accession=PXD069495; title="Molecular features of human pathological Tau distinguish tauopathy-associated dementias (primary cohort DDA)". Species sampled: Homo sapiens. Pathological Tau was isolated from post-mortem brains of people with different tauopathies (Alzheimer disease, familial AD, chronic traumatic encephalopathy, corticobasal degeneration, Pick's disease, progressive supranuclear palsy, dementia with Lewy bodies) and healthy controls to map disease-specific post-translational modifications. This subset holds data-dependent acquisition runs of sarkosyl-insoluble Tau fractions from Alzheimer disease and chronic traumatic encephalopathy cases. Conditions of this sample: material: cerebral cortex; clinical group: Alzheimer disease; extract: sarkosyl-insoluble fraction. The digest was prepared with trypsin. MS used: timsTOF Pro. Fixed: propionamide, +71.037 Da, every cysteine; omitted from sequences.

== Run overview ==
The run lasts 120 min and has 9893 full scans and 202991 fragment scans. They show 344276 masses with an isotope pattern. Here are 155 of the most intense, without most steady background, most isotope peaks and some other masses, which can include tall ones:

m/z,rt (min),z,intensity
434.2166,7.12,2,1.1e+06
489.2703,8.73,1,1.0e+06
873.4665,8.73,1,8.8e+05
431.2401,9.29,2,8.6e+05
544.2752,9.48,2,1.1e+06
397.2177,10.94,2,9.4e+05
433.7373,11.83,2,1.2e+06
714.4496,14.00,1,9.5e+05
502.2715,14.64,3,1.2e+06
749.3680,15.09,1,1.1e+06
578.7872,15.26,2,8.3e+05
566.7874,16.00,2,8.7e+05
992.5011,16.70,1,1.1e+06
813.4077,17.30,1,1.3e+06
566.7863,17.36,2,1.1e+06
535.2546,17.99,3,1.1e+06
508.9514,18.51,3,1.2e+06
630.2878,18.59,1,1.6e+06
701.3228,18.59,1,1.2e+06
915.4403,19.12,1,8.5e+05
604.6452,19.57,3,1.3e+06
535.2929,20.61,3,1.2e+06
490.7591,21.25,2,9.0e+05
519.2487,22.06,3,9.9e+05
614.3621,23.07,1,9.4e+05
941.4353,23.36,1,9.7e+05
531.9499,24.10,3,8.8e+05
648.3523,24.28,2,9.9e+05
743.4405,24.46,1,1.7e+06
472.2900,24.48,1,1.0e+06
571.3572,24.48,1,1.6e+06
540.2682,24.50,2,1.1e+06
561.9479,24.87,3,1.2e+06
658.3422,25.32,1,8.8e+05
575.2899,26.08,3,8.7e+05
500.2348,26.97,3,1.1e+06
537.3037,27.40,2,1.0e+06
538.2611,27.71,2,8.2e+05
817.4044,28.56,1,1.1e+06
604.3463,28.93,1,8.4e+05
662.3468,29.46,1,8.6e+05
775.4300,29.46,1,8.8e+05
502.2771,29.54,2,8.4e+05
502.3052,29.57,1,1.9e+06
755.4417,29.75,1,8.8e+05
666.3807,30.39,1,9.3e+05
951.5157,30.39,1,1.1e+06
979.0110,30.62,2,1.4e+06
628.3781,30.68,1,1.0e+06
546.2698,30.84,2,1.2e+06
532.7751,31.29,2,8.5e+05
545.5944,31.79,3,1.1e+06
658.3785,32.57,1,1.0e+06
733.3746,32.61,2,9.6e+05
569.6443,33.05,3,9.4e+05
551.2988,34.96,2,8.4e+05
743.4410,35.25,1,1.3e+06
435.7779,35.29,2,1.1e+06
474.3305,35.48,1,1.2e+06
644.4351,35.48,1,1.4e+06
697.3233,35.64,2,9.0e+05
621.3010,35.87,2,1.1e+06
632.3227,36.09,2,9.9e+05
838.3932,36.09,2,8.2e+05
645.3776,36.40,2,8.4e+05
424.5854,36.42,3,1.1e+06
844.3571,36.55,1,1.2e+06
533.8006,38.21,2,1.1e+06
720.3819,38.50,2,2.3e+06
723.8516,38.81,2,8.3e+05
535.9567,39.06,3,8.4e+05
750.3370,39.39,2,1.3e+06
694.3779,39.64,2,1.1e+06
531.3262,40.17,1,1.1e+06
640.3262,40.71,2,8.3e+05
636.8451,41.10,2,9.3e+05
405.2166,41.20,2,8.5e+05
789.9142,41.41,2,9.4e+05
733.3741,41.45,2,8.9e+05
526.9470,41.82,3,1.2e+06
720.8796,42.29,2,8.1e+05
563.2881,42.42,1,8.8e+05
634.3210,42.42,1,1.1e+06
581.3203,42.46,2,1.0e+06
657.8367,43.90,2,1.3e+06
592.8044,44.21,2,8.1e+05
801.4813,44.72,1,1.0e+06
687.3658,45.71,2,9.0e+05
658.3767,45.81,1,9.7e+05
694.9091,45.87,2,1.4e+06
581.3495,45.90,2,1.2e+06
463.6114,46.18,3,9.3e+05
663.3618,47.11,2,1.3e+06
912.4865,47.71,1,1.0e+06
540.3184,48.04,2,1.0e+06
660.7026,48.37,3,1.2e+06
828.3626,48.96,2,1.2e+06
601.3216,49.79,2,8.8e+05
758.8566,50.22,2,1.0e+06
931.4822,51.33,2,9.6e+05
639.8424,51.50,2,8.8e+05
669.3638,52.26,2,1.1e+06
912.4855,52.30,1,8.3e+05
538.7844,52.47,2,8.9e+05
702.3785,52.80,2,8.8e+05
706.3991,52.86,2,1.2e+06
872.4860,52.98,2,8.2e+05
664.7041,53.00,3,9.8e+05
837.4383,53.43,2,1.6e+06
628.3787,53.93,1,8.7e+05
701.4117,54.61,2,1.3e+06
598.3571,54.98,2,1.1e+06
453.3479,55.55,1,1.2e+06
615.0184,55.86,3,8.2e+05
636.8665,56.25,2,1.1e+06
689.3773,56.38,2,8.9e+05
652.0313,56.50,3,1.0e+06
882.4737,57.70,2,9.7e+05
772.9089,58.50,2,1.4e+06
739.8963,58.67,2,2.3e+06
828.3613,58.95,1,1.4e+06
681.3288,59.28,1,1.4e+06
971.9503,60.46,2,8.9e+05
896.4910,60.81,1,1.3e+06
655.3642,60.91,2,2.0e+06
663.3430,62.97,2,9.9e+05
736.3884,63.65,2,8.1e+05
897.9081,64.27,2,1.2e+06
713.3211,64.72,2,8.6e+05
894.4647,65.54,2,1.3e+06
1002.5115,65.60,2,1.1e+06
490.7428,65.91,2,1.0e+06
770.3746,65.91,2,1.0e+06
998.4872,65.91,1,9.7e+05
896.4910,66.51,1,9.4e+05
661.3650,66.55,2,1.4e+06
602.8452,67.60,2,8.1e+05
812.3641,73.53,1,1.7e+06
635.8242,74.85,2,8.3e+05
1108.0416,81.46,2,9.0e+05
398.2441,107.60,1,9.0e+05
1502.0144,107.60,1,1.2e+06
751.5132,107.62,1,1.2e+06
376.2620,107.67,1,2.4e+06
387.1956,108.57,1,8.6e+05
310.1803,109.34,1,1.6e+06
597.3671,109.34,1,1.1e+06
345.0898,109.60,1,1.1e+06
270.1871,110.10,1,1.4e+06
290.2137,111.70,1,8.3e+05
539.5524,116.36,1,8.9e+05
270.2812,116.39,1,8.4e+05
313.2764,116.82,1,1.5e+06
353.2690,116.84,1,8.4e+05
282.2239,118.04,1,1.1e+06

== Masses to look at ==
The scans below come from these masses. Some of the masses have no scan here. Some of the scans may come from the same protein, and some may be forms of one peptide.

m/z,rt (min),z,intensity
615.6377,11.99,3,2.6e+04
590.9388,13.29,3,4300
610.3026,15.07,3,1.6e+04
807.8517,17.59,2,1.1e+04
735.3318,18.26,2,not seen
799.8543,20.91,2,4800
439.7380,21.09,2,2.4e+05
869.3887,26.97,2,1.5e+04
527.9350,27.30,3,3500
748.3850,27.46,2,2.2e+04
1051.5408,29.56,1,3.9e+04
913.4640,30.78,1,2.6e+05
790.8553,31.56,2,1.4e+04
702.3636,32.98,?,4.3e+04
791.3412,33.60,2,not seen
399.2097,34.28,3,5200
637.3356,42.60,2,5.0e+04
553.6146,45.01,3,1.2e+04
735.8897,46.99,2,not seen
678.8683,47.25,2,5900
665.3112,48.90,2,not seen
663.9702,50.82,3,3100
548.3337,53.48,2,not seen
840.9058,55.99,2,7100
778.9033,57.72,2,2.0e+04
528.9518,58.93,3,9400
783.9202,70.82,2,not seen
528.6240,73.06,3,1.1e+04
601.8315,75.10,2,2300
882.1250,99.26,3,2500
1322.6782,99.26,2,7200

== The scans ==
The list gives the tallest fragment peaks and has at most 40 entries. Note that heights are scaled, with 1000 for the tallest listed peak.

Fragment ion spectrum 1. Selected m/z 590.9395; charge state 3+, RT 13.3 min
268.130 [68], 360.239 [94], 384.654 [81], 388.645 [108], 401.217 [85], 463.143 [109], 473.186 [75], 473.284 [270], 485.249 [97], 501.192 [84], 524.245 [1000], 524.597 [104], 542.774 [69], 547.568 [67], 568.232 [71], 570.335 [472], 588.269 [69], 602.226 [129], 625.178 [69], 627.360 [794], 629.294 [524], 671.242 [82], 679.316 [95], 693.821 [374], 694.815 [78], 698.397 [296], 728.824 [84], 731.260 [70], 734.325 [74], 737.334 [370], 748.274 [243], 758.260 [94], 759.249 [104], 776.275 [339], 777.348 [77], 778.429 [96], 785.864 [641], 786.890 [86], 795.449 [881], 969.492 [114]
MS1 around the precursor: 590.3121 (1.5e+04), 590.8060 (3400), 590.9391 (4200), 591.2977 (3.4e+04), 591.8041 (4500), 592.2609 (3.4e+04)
Peaks accounted for:
* 360.239 = y3+
* 473.284 = y4+
* 570.335 = y5+
* 627.360 = y6+
* 698.397 = y7+
* 795.449 = y8+
* 969.492 = y9+
* 485.249 = y9++
* 629.294 = y11++
* 693.821 = y12++
* 737.334 = y13++
* 785.864 = y14++
* 524.245 = y14+++
* 778.429 = y8-NH3+
* 728.824 = y13-NH3++
* 777.348 = y14-NH3++
* 268.130 = int. GPP(ox)
* 463.143 = int. CNC
* 602.226 = int. PSECN
* 776.275 = int. PSECNC
Hits:
* EAPSECNCPAGPP(ox)GKR 90%
From: Collagen alpha-1(XXV) chain (COL25A1, Q9BXS0)

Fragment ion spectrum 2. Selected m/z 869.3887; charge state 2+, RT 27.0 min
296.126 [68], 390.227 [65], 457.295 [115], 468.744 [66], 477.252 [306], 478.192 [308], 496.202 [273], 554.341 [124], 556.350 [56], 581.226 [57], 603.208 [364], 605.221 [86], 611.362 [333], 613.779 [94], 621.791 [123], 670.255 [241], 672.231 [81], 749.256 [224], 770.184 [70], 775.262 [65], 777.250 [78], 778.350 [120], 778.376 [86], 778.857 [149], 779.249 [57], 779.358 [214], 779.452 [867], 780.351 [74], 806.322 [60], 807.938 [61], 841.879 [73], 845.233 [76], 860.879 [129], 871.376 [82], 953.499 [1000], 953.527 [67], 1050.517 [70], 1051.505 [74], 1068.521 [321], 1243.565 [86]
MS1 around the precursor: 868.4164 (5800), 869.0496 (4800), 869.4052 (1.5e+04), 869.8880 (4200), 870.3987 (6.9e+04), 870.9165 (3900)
Peaks accounted for:
* 554.341 = y5+
* 611.362 = y6+
* 779.452 = y8+
* 390.227 = y8++
* 953.499 = y9+
* 477.252 = y9++
* 1050.517 = y10+
* 468.744 = y9-NH3++
* 496.202 = b5-H2O+
* 670.255 = b6-H2O+
* 860.879 = precursor-NH3++
Hits:
* EAPSECN(-nh3)CPAGPPGKR 40%
From: Collagen alpha-1(XXV) chain (COL25A1, Q9BXS0), if the peptide is right

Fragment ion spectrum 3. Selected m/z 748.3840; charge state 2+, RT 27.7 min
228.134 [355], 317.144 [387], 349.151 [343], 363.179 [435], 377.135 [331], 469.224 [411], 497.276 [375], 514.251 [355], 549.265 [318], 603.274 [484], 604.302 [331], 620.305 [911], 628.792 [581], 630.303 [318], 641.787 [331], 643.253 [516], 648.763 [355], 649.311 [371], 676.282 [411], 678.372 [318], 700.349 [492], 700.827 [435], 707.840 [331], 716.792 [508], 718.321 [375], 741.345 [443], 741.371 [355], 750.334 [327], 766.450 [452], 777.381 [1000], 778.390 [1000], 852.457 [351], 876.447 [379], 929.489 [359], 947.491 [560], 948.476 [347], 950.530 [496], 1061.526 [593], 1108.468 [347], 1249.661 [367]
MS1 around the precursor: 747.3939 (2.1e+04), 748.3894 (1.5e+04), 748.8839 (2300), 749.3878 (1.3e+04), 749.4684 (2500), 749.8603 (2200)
Peaks accounted for:
* 777.381 = y7+
* 876.447 = y8+
* 947.491 = y9+
* 1061.526 = y10+
* 549.265 = b5+
* 620.305 = b6+
* 929.489 = y9-H2O+
* 603.274 = b6-NH3+
* 349.151 = int. AYN
* 778.390 = y7+ isotope
Hits:
* VTAYNAVNNSTVSR 90%
From: Plexin-A4 (PLXNA4, Q9HCM2)

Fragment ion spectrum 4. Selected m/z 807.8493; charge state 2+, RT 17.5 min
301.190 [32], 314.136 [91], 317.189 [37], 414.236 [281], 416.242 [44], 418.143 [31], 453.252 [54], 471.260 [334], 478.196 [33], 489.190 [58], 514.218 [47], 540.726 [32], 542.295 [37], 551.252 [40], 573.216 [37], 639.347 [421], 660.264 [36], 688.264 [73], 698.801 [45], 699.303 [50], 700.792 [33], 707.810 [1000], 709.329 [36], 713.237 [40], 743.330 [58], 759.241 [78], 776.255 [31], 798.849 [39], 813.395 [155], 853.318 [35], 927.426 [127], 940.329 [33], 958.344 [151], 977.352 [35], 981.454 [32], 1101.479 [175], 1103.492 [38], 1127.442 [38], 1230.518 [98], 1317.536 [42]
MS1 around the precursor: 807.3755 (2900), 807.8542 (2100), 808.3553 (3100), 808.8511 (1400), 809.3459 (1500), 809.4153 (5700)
Compared with scan 1, this peptide measures about 156.11 Da lighter. Moved by the same mass, divided by the ion's charge: scan 1's y6+ to 471.260 (y5+ here), y7+ to 542.295 (y6+ here), y8+ to 639.347 (y7+ here), y9+ to 813.395 (y8+ here), y14++ to 707.810 (y13++ here).
Peaks accounted for:
* 414.236 = y4+
* 471.260 = y5+
* 542.295 = y6+
* 639.347 = y7+
* 813.395 = y8+
* 927.426 = y9+
* 1101.479 = y10+
* 551.252 = y10++
* 1230.518 = y11+
* 707.810 = y13++
* 743.330 = y14++
* 514.218 = b5+
* 688.264 = b6+
* 698.801 = y13-H2O++
* 699.303 = y13-NH3++
* 958.344 = b8-H2O+
* 660.264 = a6+
* 798.849 = precursor-H2O++
* 314.136 = int. PSE
* 418.143 = int. ECN
Hits:
* EAPSECNCPAGPP(ox)GK 65%
* EAPSECNCPAGP(ox)PGK 10%
These differ only in where the modification sits.
From: Collagen alpha-1(XXV) chain (COL25A1, Q9BXS0), if the peptide is right

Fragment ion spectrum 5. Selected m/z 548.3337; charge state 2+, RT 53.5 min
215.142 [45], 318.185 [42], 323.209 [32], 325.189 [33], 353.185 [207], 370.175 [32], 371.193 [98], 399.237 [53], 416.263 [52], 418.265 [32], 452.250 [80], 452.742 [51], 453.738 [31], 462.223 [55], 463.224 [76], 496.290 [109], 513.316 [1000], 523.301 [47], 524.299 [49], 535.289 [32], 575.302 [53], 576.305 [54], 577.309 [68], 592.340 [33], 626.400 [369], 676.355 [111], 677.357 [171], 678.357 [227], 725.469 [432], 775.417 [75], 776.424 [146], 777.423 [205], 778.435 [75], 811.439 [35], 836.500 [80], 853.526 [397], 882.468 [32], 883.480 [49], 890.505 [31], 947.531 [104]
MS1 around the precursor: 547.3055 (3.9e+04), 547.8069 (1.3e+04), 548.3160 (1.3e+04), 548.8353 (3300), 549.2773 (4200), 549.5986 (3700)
Peaks accounted for:
* 416.263 = y3+
* 513.316 = y4+
* 626.400 = y5+
* 725.469 = y6+
* 853.526 = y7+
* 371.193 = b3+
* 399.237 = y3-NH3+
* 496.290 = y4-NH3+
* 836.500 = y7-NH3+
* 353.185 = b3-H2O+
* 452.250 = b4-H2O+
* 215.142 = a2+
Hits:
* EIQVIPLQR 99%
From: Inositol monophosphatase 1 (IMPA1, P29218)

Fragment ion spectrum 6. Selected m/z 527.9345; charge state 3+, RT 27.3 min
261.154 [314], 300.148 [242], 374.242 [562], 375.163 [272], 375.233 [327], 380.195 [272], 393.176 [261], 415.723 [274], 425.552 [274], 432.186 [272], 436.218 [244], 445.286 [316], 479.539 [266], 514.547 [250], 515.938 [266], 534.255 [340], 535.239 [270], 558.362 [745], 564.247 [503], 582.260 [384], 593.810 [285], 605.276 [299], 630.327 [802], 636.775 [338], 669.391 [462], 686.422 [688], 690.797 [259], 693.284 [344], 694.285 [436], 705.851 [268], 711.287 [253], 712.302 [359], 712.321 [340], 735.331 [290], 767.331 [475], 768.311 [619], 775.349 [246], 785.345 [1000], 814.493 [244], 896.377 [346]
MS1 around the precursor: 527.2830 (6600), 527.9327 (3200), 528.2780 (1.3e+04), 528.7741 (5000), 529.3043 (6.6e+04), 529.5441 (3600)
Peaks accounted for:
* 261.154 = y2+
* 374.242 = y3+
* 445.286 = y4+
* 558.362 = y5+
* 686.422 = y6+
* 814.493 = y7+
* 380.195 = b3+
* 582.260 = b5+
* 711.287 = b6+
* 768.311 = b7+
* 896.377 = b8+
* 669.391 = y6-NH3+
* 564.247 = b5-H2O+
* 693.284 = b6-H2O+
Hits:
* ELHDSEGQQLALNK 99%
From: Serine/threonine-protein kinase MRCK alpha (CDC42BPA, Q5VT25)

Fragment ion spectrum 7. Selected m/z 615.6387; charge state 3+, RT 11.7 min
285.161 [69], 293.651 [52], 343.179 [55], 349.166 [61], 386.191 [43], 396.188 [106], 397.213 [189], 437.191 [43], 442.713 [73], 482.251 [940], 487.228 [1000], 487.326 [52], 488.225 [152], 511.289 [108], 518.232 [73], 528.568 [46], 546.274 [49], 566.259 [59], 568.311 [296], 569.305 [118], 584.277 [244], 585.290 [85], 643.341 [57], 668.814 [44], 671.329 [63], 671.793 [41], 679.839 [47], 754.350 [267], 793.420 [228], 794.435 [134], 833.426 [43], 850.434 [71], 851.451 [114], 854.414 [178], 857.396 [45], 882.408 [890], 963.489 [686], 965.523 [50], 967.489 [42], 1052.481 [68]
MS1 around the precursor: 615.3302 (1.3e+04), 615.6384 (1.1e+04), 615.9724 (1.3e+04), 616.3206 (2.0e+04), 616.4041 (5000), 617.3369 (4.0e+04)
Peaks accounted for:
* 511.289 = y5+
* 568.311 = y6+
* 793.420 = y8+
* 397.213 = y8++
* 850.434 = y9+
* 963.489 = y10+
* 482.251 = y10++
* 546.274 = y11++
* 679.839 = y14++
* 343.179 = b3+
* 487.228 = b5+
* 584.277 = b6+
* 349.166 = b7++
* 754.350 = b8+
* 882.408 = b9+
* 1052.481 = b11+
* 833.426 = y9-NH3+
* 671.329 = y14-NH3++
* 566.259 = b6-H2O+
* 518.232 = b11-NH3++
* 854.414 = a9+
* 396.188 = int. PP(ox)GQ
Hits:
* RGESGPP(ox)GQP(ox)GPQGPP(ox)GPK 65%
From: Collagen alpha-1(XXV) chain (COL25A1, Q9BXS0), if the peptide is right

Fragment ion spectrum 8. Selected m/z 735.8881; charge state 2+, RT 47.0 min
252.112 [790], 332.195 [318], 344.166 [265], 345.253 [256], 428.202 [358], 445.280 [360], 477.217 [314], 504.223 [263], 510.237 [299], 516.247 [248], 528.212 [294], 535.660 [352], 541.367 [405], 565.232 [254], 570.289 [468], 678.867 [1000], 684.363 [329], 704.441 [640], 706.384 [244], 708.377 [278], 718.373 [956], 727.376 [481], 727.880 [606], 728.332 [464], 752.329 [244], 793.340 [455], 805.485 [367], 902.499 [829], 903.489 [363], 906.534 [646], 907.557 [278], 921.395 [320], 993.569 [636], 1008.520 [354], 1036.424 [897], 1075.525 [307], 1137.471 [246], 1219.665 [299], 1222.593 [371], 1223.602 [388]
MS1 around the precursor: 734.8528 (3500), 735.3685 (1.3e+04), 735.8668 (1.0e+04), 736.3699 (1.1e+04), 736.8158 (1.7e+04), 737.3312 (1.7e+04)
Peaks accounted for:
* 345.253 = y3+
* 541.367 = y5+
* 704.441 = y6+
* 805.485 = y7+
* 906.534 = y8+
* 993.569 = y9+
Hits:
* EM(ox)LSSTTYPVVVK as its M+1 isotope 90%
From: Synapsin-1 (SYN1, P17600)

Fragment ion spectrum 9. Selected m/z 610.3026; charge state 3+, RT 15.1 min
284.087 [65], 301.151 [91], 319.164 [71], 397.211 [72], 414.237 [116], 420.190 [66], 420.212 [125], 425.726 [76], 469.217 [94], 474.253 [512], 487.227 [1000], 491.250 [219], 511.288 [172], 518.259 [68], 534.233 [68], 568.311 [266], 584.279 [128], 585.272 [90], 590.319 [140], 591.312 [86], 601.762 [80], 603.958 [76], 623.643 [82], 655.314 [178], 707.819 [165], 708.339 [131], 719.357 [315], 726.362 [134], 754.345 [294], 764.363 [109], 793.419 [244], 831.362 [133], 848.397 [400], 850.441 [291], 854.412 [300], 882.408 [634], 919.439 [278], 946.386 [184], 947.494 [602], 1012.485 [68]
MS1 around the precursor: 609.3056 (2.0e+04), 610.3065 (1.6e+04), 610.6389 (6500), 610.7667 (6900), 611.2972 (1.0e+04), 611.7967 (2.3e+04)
Peaks accounted for:
* 414.237 = y4+
* 511.288 = y5+
* 568.311 = y6+
* 793.419 = y8+
* 397.211 = y8++
* 850.441 = y9+
* 425.726 = y9++
* 947.494 = y10+
* 474.253 = y10++
* 487.227 = b5+
* 584.279 = b6+
* 754.345 = b8+
* 882.408 = b9+
* 708.339 = b15++
* 469.217 = b5-H2O+
* 854.412 = a9+
Hits:
* RGESGPP(ox)GQPGPQGPP(ox)GPK 70%
From: Collagen alpha-1(XXV) chain (COL25A1, Q9BXS0), if the peptide is right

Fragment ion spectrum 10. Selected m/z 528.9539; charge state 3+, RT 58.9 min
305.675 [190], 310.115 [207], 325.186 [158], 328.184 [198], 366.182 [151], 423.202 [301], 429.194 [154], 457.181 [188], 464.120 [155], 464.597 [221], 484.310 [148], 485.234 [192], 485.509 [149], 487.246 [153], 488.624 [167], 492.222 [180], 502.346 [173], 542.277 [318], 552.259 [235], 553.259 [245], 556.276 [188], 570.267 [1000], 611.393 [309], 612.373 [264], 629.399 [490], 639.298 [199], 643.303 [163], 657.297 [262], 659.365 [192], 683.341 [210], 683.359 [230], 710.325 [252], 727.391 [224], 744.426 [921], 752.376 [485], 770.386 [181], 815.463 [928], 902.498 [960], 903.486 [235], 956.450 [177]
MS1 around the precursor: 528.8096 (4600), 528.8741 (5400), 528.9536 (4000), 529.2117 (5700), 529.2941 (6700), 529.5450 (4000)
Peaks accounted for:
* 629.399 = y5+
* 744.426 = y6+
* 815.463 = y7+
* 902.498 = y8+
* 366.182 = b3+
* 423.202 = b4+
* 570.267 = b5+
* 683.359 = b6+
* 770.386 = b7+
* 956.450 = b9+
* 484.310 = y4-NH3+
* 612.373 = y5-NH3+
* 727.391 = y6-NH3+
* 552.259 = b5-H2O+
* 752.376 = b7-H2O+
* 542.277 = a5+
* 310.115 = int. N(deam)HG
* 485.234 = int. DQQL
Hits:
* IN(deam)HGFLSADQQLIK 95%
From: Collagen alpha-1(XXV) chain (COL25A1, Q9BXS0)

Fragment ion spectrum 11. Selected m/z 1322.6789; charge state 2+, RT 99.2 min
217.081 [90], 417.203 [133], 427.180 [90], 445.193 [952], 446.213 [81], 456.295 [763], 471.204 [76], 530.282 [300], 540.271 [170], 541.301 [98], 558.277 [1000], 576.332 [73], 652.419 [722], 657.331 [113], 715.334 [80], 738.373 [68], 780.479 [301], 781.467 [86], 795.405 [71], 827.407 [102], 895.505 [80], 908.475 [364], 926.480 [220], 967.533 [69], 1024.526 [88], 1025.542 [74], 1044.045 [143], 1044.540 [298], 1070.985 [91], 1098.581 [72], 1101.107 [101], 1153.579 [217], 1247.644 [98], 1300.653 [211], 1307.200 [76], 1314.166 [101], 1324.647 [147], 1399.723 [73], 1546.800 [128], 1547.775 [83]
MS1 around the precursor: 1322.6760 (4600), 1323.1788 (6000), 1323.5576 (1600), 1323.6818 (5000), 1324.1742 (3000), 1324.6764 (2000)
Peaks accounted for:
* 456.295 = y4+
* 652.419 = y6+
* 780.479 = y8+
* 895.505 = y9+
* 1024.526 = y10+
* 1153.579 = y11+
* 1300.653 = y12+
* 1399.723 = y13+
* 1546.800 = y14+
* 1044.045 = y20++
* 217.081 = b2+
* 445.193 = b4+
* 558.277 = b5+
* 827.407 = b8+
* 926.480 = b9+
* 1098.581 = b11+
* 427.180 = b4-H2O+
* 540.271 = b5-H2O+
* 908.475 = b9-H2O+
* 530.282 = a5+
* 1314.166 = precursor-NH3++
* 541.301 = int. PATVTA
* 1044.540 = y20++ isotope
Hits:
* SEVEIPATVTAFVFEEDGAPVPALR 99%
From: Beta-adducin (ADD2, P35612)

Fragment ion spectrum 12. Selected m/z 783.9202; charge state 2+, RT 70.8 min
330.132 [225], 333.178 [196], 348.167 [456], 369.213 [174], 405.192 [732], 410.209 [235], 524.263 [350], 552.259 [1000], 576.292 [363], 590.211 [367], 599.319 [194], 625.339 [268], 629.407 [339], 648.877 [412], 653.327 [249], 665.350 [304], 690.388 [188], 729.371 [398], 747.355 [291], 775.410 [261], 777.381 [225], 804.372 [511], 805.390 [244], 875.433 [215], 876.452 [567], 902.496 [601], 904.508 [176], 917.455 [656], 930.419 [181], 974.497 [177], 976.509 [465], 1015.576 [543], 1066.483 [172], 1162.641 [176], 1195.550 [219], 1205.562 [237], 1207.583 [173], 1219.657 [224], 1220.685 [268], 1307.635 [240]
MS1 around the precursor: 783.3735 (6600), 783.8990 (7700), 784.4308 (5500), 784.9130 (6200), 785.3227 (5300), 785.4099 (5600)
Compared with scan 10, the neutral mass is about 18.01 Da lighter. Recurring here: that scan's y5+ and y8+. Moved by the same mass: that scan's b3+ to 348.167, b4+ to 405.192, b5+ to 552.259, b6+ to 665.350.
Peaks accounted for:
* 629.407 = y5+
* 902.496 = y8+
* 1015.576 = y9+
* 1162.641 = y10+
* 1219.657 = y11+
* 348.167 = b3+
* 405.192 = b4+
* 552.259 = b5+
* 665.350 = b6+
* 1066.483 = b10+
* 1307.635 = b12+
* 805.390 = b8-H2O+
* 524.263 = a5+
* 775.410 = precursor-NH3++
Hits:
* IN(-nh3)HGFLSADQQLIK 70%
From: Collagen alpha-1(XXV) chain (COL25A1, Q9BXS0), if the peptide is right

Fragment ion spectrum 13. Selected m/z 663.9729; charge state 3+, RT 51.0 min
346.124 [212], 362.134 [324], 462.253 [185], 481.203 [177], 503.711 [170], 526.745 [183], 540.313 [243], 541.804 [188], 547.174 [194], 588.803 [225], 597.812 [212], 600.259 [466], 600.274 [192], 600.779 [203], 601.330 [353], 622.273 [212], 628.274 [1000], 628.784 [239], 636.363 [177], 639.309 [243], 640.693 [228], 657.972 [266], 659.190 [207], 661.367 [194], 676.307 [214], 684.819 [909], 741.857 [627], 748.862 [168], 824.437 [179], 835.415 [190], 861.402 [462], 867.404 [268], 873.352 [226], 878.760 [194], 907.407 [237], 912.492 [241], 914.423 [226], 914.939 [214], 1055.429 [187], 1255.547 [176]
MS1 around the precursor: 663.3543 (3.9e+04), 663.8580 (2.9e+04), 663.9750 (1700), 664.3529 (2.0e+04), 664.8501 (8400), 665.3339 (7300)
Peaks accounted for:
* 873.352 = y7+
* 1255.547 = y11+
* 628.274 = y11++
* 684.819 = y12++
* 622.273 = b5+
* 861.402 = y15-H2O++
* 362.134 = b3-H2O+
* 676.307 = b12-H2O++
* 657.972 = precursor-H2O+++
* 346.124 = int. SEE
* 481.203 = int. LDHD
Hits:
* YSEEILGPLDHDDQCGK 60%
From: Plexin-A4 (PLXNA4, Q9HCM2), if the peptide is right

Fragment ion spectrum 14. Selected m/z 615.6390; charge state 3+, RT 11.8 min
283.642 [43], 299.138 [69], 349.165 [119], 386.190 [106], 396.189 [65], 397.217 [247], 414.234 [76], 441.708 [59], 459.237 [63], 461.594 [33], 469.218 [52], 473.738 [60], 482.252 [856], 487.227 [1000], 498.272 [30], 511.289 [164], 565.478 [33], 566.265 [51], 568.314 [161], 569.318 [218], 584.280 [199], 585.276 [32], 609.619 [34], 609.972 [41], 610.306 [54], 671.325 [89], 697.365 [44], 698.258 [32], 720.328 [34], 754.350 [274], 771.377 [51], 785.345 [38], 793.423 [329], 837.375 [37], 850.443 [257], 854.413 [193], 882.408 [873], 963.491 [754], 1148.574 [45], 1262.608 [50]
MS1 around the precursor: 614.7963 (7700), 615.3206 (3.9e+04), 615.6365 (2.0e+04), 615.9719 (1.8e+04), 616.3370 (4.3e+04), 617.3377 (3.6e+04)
Peaks accounted for:
* 414.234 = y4+
* 511.289 = y5+
* 568.314 = y6+
* 793.423 = y8+
* 397.217 = y8++
* 850.443 = y9+
* 963.491 = y10+
* 482.252 = y10++
* 1148.574 = y12+
* 487.227 = b5+
* 584.280 = b6+
* 349.165 = b7++
* 754.350 = b8+
* 882.408 = b9+
* 441.708 = b9++
* 473.738 = y10-NH3++
* 671.325 = y14-NH3++
* 469.218 = b5-H2O+
* 566.265 = b6-H2O+
* 283.642 = b6-H2O++
* 854.413 = a9+
* 299.138 = int. P(ox)GQ
* 396.189 = int. PP(ox)GQ
Hits:
* RGESGPP(ox)GQP(ox)GPQGPP(ox)GPK 70%
From: Collagen alpha-1(XXV) chain (COL25A1, Q9BXS0), if the peptide is right

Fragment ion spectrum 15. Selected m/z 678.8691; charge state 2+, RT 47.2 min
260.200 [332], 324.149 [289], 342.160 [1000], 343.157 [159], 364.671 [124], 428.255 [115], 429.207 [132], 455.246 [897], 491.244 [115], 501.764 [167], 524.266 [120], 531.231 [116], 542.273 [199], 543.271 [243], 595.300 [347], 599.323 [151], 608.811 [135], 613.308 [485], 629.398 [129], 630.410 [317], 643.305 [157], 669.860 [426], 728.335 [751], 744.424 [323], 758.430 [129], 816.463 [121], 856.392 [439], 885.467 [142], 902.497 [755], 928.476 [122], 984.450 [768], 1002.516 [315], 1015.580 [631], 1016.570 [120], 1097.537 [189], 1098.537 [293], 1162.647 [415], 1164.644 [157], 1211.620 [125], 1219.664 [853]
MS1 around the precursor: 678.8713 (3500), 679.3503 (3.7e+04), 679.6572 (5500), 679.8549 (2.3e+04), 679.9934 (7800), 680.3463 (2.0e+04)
Relative to scan 10, the neutral mass is about 228.12 Da lighter. Recurring here: that scan's y5+, y6+ and y8+. Shifted by that mass: that scan's b5+ to 342.160 (b3+ here), b6+ to 455.246 (b4+ here), b7+ to 542.273 (b5+ here), b9+ to 728.335 (b7+ here).
Peaks accounted for:
* 260.200 = y2+
* 629.398 = y5+
* 744.424 = y6+
* 902.497 = y8+
* 1015.580 = y9+
* 1162.647 = y10+
* 1219.664 = y11+
* 342.160 = b3+
* 455.246 = b4+
* 542.273 = b5+
* 613.308 = b6+
* 728.335 = b7+
* 364.671 = b7++
* 856.392 = b8+
* 984.450 = b9+
* 1097.537 = b10+
* 885.467 = y8-NH3+
* 324.149 = b3-H2O+
* 524.266 = b5-H2O+
* 595.300 = b6-H2O+
* 669.860 = precursor-H2O++
Hits:
* HGFLSADQQLIK 99%
From: Collagen alpha-1(XXV) chain (COL25A1, Q9BXS0)

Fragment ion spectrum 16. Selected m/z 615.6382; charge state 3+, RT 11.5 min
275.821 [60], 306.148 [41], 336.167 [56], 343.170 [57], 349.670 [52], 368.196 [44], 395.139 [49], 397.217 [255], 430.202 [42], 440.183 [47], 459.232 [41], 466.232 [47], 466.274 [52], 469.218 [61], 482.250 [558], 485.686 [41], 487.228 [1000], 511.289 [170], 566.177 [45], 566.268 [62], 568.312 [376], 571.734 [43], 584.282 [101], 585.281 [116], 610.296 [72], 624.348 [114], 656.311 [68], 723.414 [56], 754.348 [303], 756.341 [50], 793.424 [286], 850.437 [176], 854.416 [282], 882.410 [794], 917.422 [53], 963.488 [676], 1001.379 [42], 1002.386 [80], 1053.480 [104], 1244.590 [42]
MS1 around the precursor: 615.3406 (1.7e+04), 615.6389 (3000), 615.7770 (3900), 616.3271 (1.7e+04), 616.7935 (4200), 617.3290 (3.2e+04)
Peaks accounted for:
* 511.289 = y5+
* 568.312 = y6+
* 793.424 = y8+
* 397.217 = y8++
* 850.437 = y9+
* 963.488 = y10+
* 482.250 = y10++
* 343.170 = b3+
* 430.202 = b4+
* 487.228 = b5+
* 584.282 = b6+
* 754.348 = b8+
* 882.410 = b9+
* 1244.590 = y13-NH3+
* 469.218 = b5-H2O+
* 566.268 = b6-H2O+
* 459.232 = a5+
* 854.416 = a9+
Hits:
* RGESGPP(ox)GQP(ox)GPQGPP(ox)GPK 65%
From: Collagen alpha-1(XXV) chain (COL25A1, Q9BXS0), if the peptide is right

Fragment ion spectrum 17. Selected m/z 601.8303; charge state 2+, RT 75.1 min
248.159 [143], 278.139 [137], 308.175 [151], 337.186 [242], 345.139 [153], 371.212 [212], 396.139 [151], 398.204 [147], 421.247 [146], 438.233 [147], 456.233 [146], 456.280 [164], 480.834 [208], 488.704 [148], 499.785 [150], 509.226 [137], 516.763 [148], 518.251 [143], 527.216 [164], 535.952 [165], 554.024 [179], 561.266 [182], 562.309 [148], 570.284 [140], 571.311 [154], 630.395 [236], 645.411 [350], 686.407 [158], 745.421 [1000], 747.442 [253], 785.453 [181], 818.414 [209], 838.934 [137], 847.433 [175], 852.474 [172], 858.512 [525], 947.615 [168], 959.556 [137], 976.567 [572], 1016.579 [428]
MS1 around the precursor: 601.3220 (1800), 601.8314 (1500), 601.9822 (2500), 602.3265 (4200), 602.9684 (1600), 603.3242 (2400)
Peaks accounted for:
* 630.395 = y5+
* 745.421 = y6+
* 858.512 = y7+
* 959.556 = y8+
* 1016.579 = y9+
* 345.139 = b4+
* 421.247 = y7-NH3++
* 499.785 = y9-H2O++
Hits:
* GEGTLDLAWLK 99%
From: Plexin-A4 (PLXNA4, Q9HCM2)

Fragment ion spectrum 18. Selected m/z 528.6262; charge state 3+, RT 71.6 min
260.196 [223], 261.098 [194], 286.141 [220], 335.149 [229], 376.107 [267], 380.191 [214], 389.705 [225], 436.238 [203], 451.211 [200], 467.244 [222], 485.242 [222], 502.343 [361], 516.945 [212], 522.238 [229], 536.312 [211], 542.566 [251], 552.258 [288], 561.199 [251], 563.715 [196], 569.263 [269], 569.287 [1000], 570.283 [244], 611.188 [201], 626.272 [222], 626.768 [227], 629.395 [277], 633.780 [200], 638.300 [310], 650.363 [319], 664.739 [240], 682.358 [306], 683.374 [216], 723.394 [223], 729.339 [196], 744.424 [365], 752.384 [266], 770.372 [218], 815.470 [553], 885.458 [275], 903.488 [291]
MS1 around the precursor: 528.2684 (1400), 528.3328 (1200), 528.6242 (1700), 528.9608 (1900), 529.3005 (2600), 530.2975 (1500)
Relative to scan 10, the neutral mass is about 0.98 Da lighter. Shared peaks include that scan's y5+, y6+ and y7+. Moved by the same mass: that scan's b5+ to 569.287.
Peaks accounted for:
* 260.196 = y2+
* 629.395 = y5+
* 744.424 = y6+
* 815.470 = y7+
* 569.287 = b5+
* 682.358 = b6+
* 885.458 = y8-NH3+
* 552.258 = b5-NH3+
* 752.384 = b7-NH3+
Hits:
* INHGFLSADQQLIK 90%
From: Collagen alpha-1(XXV) chain (COL25A1, Q9BXS0)

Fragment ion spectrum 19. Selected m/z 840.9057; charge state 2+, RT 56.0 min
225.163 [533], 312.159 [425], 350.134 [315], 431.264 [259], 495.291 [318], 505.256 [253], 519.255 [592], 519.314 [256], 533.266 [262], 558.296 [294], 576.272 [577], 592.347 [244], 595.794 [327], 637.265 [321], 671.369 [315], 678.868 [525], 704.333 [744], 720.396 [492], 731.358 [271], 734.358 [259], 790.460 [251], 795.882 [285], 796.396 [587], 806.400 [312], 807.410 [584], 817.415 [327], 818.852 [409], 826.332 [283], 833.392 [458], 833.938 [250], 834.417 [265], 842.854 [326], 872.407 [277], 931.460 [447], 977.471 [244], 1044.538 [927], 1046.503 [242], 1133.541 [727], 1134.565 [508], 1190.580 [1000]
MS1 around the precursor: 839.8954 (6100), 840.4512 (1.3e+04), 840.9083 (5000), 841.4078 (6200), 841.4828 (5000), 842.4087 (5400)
Peaks accounted for:
* 519.255 = y4+
* 576.272 = y5+
* 704.333 = y6+
* 817.415 = y7+
* 931.460 = y8+
* 1044.538 = y9+
* 350.134 = b3+
* 637.265 = b5+
* 977.471 = b8+
Hits:
* GYECILNIQGSEQR 99%
From: Plexin-A4 (PLXNA4, Q9HCM2)

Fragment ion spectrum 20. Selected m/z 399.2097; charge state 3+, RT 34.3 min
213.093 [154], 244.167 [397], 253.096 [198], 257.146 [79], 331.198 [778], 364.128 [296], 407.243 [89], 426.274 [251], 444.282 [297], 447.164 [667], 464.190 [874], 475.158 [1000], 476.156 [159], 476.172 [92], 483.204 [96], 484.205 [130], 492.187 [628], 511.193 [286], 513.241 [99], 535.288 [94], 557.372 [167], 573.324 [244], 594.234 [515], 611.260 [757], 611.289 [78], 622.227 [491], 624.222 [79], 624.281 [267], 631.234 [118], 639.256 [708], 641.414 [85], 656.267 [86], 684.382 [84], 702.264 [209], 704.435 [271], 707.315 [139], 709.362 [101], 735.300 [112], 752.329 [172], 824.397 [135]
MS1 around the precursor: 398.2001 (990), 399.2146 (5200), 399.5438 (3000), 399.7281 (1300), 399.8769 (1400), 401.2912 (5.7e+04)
Peaks accounted for:
* 244.167 = y2+
* 331.198 = y3+
* 444.282 = y4+
* 557.372 = y5+
* 704.435 = y6+
* 492.187 = b4+
* 639.256 = b5+
* 752.329 = b6+
* 426.274 = y4-H2O+
* 475.158 = b4-NH3+
* 622.227 = b5-NH3+
* 735.300 = b6-NH3+
* 464.190 = a4+
* 611.260 = a5+
Hits:
* EQD(-h2o)HFLISPK 50%
* E(-h2o)QDHFLISPK 35%
These differ only in where the modification sits.
From: Beta-adducin (ADD2, P35612)

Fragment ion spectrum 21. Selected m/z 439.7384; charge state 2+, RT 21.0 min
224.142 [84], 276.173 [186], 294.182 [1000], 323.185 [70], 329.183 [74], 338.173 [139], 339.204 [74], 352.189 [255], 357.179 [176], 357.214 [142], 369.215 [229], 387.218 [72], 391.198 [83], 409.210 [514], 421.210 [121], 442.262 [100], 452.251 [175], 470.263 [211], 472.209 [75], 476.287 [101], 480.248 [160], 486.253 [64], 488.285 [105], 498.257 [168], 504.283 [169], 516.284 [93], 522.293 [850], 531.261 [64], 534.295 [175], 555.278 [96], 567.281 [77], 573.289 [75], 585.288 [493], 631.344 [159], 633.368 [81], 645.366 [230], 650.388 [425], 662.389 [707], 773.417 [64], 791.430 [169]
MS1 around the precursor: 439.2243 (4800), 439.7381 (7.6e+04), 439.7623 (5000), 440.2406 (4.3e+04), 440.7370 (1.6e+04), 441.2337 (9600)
Peaks accounted for: none made
Hits: unassigned

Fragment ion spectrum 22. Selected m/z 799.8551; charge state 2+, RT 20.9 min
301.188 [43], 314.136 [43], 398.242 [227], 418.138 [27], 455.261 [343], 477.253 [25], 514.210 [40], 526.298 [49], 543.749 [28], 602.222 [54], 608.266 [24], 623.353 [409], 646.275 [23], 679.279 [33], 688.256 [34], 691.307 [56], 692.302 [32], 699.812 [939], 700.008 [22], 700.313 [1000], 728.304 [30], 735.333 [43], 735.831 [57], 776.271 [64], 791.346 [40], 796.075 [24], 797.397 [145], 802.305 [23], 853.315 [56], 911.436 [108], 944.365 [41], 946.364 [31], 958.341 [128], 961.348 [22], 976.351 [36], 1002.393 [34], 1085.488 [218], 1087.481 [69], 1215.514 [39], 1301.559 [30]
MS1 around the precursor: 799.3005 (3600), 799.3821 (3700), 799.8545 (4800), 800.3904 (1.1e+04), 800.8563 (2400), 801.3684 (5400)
Against scan 1, this peptide measures about 172.10 Da lighter. Moved by the same mass: scan 1's y4+ to 301.188 (y3+ here), y5+ to 398.242 (y4+ here), y6+ to 455.261 (y5+ here), y7+ to 526.298 (y6+ here), y8+ to 623.353 (y7+ here).
Peaks accounted for:
* 301.188 = y3+
* 398.242 = y4+
* 455.261 = y5+
* 526.298 = y6+
* 623.353 = y7+
* 797.397 = y8+
* 911.436 = y9+
* 1085.488 = y10+
* 1301.559 = y12+
* 699.812 = y13++
* 735.333 = y14++
* 514.210 = b5+
* 688.256 = b6+
* 802.305 = b7+
* 976.351 = b8+
* 958.341 = b8-H2O+
* 314.136 = int. PSE
* 418.138 = int. ECN
* 602.222 = int. PSECN
* 776.271 = int. PSECNC
* 700.313 = y13++ isotope
* 735.831 = y14++ isotope
Hits:
* EAPSECNCPAGPPGK 99%
From: Collagen alpha-1(XXV) chain (COL25A1, Q9BXS0)

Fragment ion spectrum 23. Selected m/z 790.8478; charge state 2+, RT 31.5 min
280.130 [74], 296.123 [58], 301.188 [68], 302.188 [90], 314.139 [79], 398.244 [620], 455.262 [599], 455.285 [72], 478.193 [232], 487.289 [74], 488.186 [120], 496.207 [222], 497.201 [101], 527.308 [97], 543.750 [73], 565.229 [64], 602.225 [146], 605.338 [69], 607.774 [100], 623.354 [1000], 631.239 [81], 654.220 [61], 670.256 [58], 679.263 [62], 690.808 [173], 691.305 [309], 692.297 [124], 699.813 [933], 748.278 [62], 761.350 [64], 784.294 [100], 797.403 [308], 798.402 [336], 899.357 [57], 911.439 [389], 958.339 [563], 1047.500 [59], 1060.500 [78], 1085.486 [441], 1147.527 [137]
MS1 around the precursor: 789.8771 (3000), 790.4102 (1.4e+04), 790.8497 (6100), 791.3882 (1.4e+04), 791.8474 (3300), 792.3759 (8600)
Against scan 22, the neutral mass is about 18.01 Da lighter. The peaks in common include scan 22's y3+, y4+, y5+, y7+, y8+, y9+, y10+ and y13++. Moved by the same mass: scan 22's b5+ to 496.207, b6+ to 670.256, b7+ to 784.294, b8+ to 958.339.
Peaks accounted for:
* 301.188 = y3+
* 398.244 = y4+
* 455.262 = y5+
* 623.354 = y7+
* 797.403 = y8+
* 911.439 = y9+
* 1085.486 = y10+
* 607.774 = y11++
* 699.813 = y13++
* 280.130 = b3+
* 496.207 = b5+
* 670.256 = b6+
* 784.294 = b7+
* 958.339 = b8+
* 690.808 = y13-H2O++
* 691.305 = y13-NH3++
* 478.193 = b5-H2O+
* 488.186 = int. PSEC
* 602.225 = int. PSECN
Hits:
* (pyro)-EAPSECNCPAGPPGK 75%
From: Collagen alpha-1(XXV) chain (COL25A1, Q9BXS0), if the peptide is right

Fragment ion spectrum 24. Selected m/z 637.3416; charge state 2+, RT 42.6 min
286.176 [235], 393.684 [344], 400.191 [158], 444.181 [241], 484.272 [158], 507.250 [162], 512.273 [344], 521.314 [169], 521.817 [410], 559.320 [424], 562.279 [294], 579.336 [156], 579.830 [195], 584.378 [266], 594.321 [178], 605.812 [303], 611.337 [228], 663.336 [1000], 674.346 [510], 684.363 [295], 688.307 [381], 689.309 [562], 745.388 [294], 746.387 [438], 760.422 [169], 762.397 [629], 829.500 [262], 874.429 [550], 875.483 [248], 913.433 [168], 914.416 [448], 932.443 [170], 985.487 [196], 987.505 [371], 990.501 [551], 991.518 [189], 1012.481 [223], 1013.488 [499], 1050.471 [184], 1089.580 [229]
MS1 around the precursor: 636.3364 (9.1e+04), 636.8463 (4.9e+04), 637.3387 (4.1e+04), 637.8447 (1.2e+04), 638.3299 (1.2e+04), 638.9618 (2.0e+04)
Peaks accounted for:
* 562.279 = y5+
* 663.336 = y6+
* 762.397 = y7+
* 875.483 = y8+
* 990.501 = y9+
* 1089.580 = y10+
* 512.273 = b5+
* 611.337 = b6+
* 484.272 = a5+
Hits:
* SPVDLVTATDQK 99%
From: Inositol monophosphatase 1 (IMPA1, P29218)

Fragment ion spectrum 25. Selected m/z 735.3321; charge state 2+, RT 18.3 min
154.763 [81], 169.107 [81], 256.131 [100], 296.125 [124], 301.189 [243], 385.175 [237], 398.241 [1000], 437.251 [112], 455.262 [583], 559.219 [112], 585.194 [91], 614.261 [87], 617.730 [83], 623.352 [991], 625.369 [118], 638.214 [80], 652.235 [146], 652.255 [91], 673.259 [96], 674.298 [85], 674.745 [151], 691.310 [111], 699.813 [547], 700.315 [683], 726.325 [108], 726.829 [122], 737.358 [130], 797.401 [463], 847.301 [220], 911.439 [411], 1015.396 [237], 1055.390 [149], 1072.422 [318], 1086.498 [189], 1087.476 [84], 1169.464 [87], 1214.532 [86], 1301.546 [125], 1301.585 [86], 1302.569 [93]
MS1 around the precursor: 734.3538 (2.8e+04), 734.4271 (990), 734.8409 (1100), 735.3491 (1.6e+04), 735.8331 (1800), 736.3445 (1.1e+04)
Against scan 22, this peptide measures about 129.05 Da lighter. Shared peaks include scan 22's y3+, y4+, y5+, y7+, y8+, y9+, y12+ and y13++. Shifted by that mass: that scan's b5+ to 385.175 (b4+ here), b6+ to 559.219 (b5+ here), b7+ to 673.259 (b6+ here), b8+ to 847.301 (b7+ here).
Peaks accounted for:
* 301.189 = y3+
* 398.241 = y4+
* 455.262 = y5+
* 623.352 = y7+
* 797.401 = y8+
* 911.439 = y9+
* 1214.532 = y11+
* 1301.546 = y12+
* 699.813 = y13++
* 256.131 = b3+
* 385.175 = b4+
* 559.219 = b5+
* 673.259 = b6+
* 847.301 = b7+
* 1015.396 = b9+
* 1072.422 = b10+
* 1169.464 = b11+
* 691.310 = y13-NH3++
* 1055.390 = b10-NH3+
* 726.325 = precursor-H2O++
* 726.829 = precursor-NH3++
* 700.315 = y13++ isotope
Hits:
* APSECNCPAGPPGK 99%
From: Collagen alpha-1(XXV) chain (COL25A1, Q9BXS0)

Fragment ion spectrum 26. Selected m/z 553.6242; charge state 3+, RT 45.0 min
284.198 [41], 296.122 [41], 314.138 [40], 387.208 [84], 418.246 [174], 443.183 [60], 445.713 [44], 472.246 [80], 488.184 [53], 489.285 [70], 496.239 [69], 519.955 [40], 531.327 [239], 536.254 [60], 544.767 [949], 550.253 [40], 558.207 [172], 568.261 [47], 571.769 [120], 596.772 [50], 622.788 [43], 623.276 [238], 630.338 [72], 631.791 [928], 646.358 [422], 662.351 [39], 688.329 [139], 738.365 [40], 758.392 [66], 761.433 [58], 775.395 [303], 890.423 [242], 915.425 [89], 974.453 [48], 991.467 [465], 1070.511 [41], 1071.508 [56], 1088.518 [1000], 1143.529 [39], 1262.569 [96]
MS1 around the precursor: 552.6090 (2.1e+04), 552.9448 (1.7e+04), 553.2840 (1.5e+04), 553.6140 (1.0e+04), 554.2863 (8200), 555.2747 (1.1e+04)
Peaks accounted for:
* 418.246 = y3+
* 531.327 = y4+
* 646.358 = y5+
* 775.395 = y6+
* 890.423 = y7+
* 445.713 = y7++
* 991.467 = y8+
* 496.239 = y8++
* 1088.518 = y9+
* 544.767 = y9++
* 1262.569 = y10+
* 631.791 = y10++
* 688.329 = y11++
* 284.198 = b3+
* 974.453 = y8-NH3+
* 1070.511 = y9-H2O+
* 1071.508 = y9-NH3+
* 536.254 = y9-NH3++
* 622.788 = y10-H2O++
* 623.276 = y10-NH3++
* 296.122 = int. PTD-H2O
* 314.138 = int. PTD
* 387.208 = int. VIC
* 488.184 = int. CPTD
* 558.207 = int. PTDED
Hits:
* AIVICPTDEDLKDR 99%
From: Heterogeneous nuclear ribonucleoprotein U-like protein 1 (HNRNPUL1, Q9BUJ2)

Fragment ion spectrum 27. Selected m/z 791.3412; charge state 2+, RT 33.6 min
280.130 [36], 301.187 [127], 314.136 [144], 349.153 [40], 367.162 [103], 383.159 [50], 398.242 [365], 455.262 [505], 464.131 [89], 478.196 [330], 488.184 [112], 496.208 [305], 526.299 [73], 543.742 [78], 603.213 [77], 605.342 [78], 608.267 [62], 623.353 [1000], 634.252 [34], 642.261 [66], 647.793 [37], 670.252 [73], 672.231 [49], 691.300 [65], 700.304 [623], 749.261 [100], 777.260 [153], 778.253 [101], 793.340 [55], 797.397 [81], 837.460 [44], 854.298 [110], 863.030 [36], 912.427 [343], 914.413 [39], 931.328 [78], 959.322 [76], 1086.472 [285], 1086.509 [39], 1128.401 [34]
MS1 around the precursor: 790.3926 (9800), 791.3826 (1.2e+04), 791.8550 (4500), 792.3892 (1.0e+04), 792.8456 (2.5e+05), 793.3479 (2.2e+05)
Relative to scan 22, this peptide measures about 17.03 Da lighter. Recurring here: that scan's y3+, y4+, y5+, y6+, y7+ and y8+. Moved by the same mass, divided by the ion's charge: that scan's b8+ to 959.322, y13++ to 691.300.
Peaks accounted for:
* 301.187 = y3+
* 398.242 = y4+
* 455.262 = y5+
* 526.299 = y6+
* 623.353 = y7+
* 797.397 = y8+
* 691.300 = y13++
* 959.322 = b8+
* 634.252 = y12-NH3++
* 280.130 = b3-H2O+
* 367.162 = b4-H2O+
* 496.208 = b5-H2O+
* 670.252 = b6-H2O+
* 931.328 = a8+
* 314.136 = int. PSE
* 488.184 = int. PSEC
Hits:
* EAPSECN(-nh3)CPAGPPGK 75%
From: Collagen alpha-1(XXV) chain (COL25A1, Q9BXS0), if the peptide is right

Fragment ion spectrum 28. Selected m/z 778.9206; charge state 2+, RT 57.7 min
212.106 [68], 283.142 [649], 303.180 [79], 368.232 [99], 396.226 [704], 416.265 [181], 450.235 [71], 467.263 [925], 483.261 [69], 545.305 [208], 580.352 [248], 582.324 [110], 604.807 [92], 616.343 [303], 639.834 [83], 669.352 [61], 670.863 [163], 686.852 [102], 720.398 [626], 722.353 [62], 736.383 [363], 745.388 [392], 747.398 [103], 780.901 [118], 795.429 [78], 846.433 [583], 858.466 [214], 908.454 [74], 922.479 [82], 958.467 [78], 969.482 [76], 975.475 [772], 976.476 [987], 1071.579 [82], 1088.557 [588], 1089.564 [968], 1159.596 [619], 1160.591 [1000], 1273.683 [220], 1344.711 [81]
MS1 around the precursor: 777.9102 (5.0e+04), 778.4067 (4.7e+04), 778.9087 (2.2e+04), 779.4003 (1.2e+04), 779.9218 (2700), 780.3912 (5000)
Peaks accounted for:
* 1089.564 = y11+
* 1160.591 = y12+
* 1273.683 = y13+
* 283.142 = b4+
* 396.226 = b5+
* 467.263 = b6+
* 368.232 = a5+
Hits:
* GAPGLAGKNGTDGQKGK as its M+1 isotope 60%
From: Collagen alpha-2(VI) chain (COL6A2, P12110), if the peptide is right

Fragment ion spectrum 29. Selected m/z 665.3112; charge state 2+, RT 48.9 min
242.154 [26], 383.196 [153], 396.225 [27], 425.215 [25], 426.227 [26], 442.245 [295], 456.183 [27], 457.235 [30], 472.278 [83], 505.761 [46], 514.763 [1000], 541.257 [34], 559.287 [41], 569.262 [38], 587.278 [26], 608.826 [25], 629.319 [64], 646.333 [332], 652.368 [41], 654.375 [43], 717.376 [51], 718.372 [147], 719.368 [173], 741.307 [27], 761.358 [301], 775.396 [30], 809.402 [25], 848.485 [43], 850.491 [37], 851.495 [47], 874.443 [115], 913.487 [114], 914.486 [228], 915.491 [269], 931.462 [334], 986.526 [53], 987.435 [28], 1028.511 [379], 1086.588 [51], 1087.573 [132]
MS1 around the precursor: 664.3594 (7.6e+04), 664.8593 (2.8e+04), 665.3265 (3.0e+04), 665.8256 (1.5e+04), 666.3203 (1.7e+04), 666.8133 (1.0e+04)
Peaks accounted for:
* 442.245 = y4+
* 646.333 = y6+
* 761.358 = y7+
* 874.443 = y8+
* 931.462 = y9+
* 1028.511 = y10+
* 514.763 = y10++
* 569.262 = b6+
* 741.307 = b8+
* 425.215 = y4-NH3+
* 457.235 = y9-H2O++
* 505.761 = y10-H2O++
* 383.196 = int. PGLD
Hits:
* DGEPGLDGFP(ox)GPR 65%
From: Collagen alpha-1(XXV) chain (COL25A1, Q9BXS0), if the peptide is right

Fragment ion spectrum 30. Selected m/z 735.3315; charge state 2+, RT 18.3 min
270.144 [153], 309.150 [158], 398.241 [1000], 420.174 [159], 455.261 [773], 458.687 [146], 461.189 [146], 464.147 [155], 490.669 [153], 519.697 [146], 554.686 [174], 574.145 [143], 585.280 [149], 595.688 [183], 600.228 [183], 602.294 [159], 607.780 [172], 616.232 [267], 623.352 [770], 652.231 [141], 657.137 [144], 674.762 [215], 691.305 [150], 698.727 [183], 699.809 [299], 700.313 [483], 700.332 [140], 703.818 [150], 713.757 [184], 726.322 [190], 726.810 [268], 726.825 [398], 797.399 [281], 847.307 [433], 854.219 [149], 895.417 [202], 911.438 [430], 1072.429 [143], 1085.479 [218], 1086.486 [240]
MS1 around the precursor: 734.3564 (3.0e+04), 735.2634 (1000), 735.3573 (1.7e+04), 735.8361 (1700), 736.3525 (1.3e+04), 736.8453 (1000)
The same precursor as scan 25 and at about the same time. The peaks in common include that scan's b7+, b10+, y4+, y5+, y7+, y8+, y9+ and y13++.
Peaks accounted for:
* 398.241 = y4+
* 455.261 = y5+
* 623.352 = y7+
* 797.399 = y8+
* 911.438 = y9+
* 1085.479 = y10+
* 607.780 = y11++
* 699.809 = y13++
* 847.307 = b7+
* 1072.429 = b10+
* 691.305 = y13-NH3++
* 726.322 = precursor-H2O++
* 726.810 = precursor-NH3++
* 700.313 = y13++ isotope
* 1086.486 = y10+ isotope
Hits:
* APSECNCPAGPPGK 99%
From: Collagen alpha-1(XXV) chain (COL25A1, Q9BXS0)

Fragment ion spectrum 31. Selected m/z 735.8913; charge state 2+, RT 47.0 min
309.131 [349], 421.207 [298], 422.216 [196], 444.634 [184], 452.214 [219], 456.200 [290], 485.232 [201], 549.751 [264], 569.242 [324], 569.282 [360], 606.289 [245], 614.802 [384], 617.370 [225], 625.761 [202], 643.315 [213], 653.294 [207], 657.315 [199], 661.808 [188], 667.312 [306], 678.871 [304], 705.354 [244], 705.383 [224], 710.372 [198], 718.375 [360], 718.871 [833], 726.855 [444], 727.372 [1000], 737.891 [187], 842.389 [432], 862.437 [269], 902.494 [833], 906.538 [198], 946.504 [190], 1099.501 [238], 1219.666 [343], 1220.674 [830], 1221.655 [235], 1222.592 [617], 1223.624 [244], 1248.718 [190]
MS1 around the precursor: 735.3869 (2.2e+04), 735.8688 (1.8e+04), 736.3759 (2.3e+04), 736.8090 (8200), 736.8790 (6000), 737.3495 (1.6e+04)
Compared with scan 15, the neutral mass is about 114.04 Da heavier. Recurring here: scan 15's y8+ and y11+. Shifted by that mass: scan 15's b3+ to 456.200 (b4+ here), b4+ to 569.282 (b5+ here).
Peaks accounted for:
* 902.494 = y8+
* 1219.666 = y11+
* 678.871 = y12++
* 309.131 = b3+
* 456.200 = b4+
* 569.282 = b5+
* 549.751 = b10++
* 606.289 = b11++
* 727.372 = precursor-NH3++
* 485.232 = int. DQQL
Hits:
* NHGFLSADQQLIK 99%
From: Collagen alpha-1(XXV) chain (COL25A1, Q9BXS0)

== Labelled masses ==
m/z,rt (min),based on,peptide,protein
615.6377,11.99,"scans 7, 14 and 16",RGESGPP(ox)GQP(ox)GPQGPP(ox)GPK (uncertain),"COL25A1, if the peptide is right"
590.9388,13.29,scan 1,EAPSECNCPAGPP(ox)GKR,COL25A1
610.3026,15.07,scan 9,RGESGPP(ox)GQPGPQGPP(ox)GPK (uncertain),"COL25A1, if the peptide is right"
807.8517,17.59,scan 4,EAPSECNCPAGPP(ox)GK (uncertain),"COL25A1, if the peptide is right"
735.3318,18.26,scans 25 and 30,APSECNCPAGPPGK,COL25A1
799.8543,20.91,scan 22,EAPSECNCPAGPPGK,COL25A1
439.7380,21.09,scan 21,unassigned,-
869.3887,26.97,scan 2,EAPSECN(-nh3)CPAGPPGKR (only a guess),"COL25A1, if the peptide is right"
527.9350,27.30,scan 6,ELHDSEGQQLALNK,CDC42BPA
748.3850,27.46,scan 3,VTAYNAVNNSTVSR,PLXNA4
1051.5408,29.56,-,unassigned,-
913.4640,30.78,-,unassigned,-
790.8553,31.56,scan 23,(pyro)-EAPSECNCPAGPPGK (uncertain),"COL25A1, if the peptide is right"
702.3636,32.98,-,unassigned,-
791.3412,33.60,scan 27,EAPSECN(-nh3)CPAGPPGK (uncertain),"COL25A1, if the peptide is right"
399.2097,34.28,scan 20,EQD(-h2o)HFLISPK (site uncertain),ADD2
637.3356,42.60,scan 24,SPVDLVTATDQK,IMPA1
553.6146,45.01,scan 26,AIVICPTDEDLKDR,HNRNPUL1
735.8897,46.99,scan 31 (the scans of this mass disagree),NHGFLSADQQLIK,COL25A1
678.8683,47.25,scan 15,HGFLSADQQLIK,COL25A1
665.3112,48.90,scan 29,DGEPGLDGFP(ox)GPR (uncertain),"COL25A1, if the peptide is right"
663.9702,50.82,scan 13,YSEEILGPLDHDDQCGK (uncertain),"PLXNA4, if the peptide is right"
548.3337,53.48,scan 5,EIQVIPLQR,IMPA1
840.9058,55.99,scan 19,GYECILNIQGSEQR,PLXNA4
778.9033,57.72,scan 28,GAPGLAGKNGTDGQKGK as its M+1 isotope (uncertain),"COL6A2, if the peptide is right"
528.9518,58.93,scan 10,IN(deam)HGFLSADQQLIK,COL25A1
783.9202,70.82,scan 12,IN(-nh3)HGFLSADQQLIK (uncertain),"COL25A1, if the peptide is right"
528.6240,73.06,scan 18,INHGFLSADQQLIK,COL25A1
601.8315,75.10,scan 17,GEGTLDLAWLK,PLXNA4
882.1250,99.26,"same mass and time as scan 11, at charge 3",SEVEIPATVTAFVFEEDGAPVPALR,ADD2
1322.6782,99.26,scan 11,SEVEIPATVTAFVFEEDGAPVPALR,ADD2

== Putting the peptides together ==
- Scans 1, 10, 15, 18, 22, 25, 30 and 31: 6 peptides of Collagen alpha-1(XXV) chain (COL25A1, Q9BXS0). These scans cover residues 113-128 and 170-183 of its 654 residues. Scans 2, 4, 7, 9, 12, 14, 16, 23, 27 and 29 may belong here too.
- Scans 3, 17 and 19: 3 peptides of Plexin-A4 (PLXNA4, Q9HCM2). These scans cover residues 377-387, 736-749 and 1602-1615 of its 1894 residues. Scan 13 may belong here too.
- Scans 5 and 24: 2 peptides of Inositol monophosphatase 1 (IMPA1, P29218). These scans cover residues 38-49 and 265-273 of its 277 residues.
- Scans 11 and 20: 2 peptides of Beta-adducin (ADD2, P35612). These scans cover residues 164-173 and 396-420 of its 726 residues.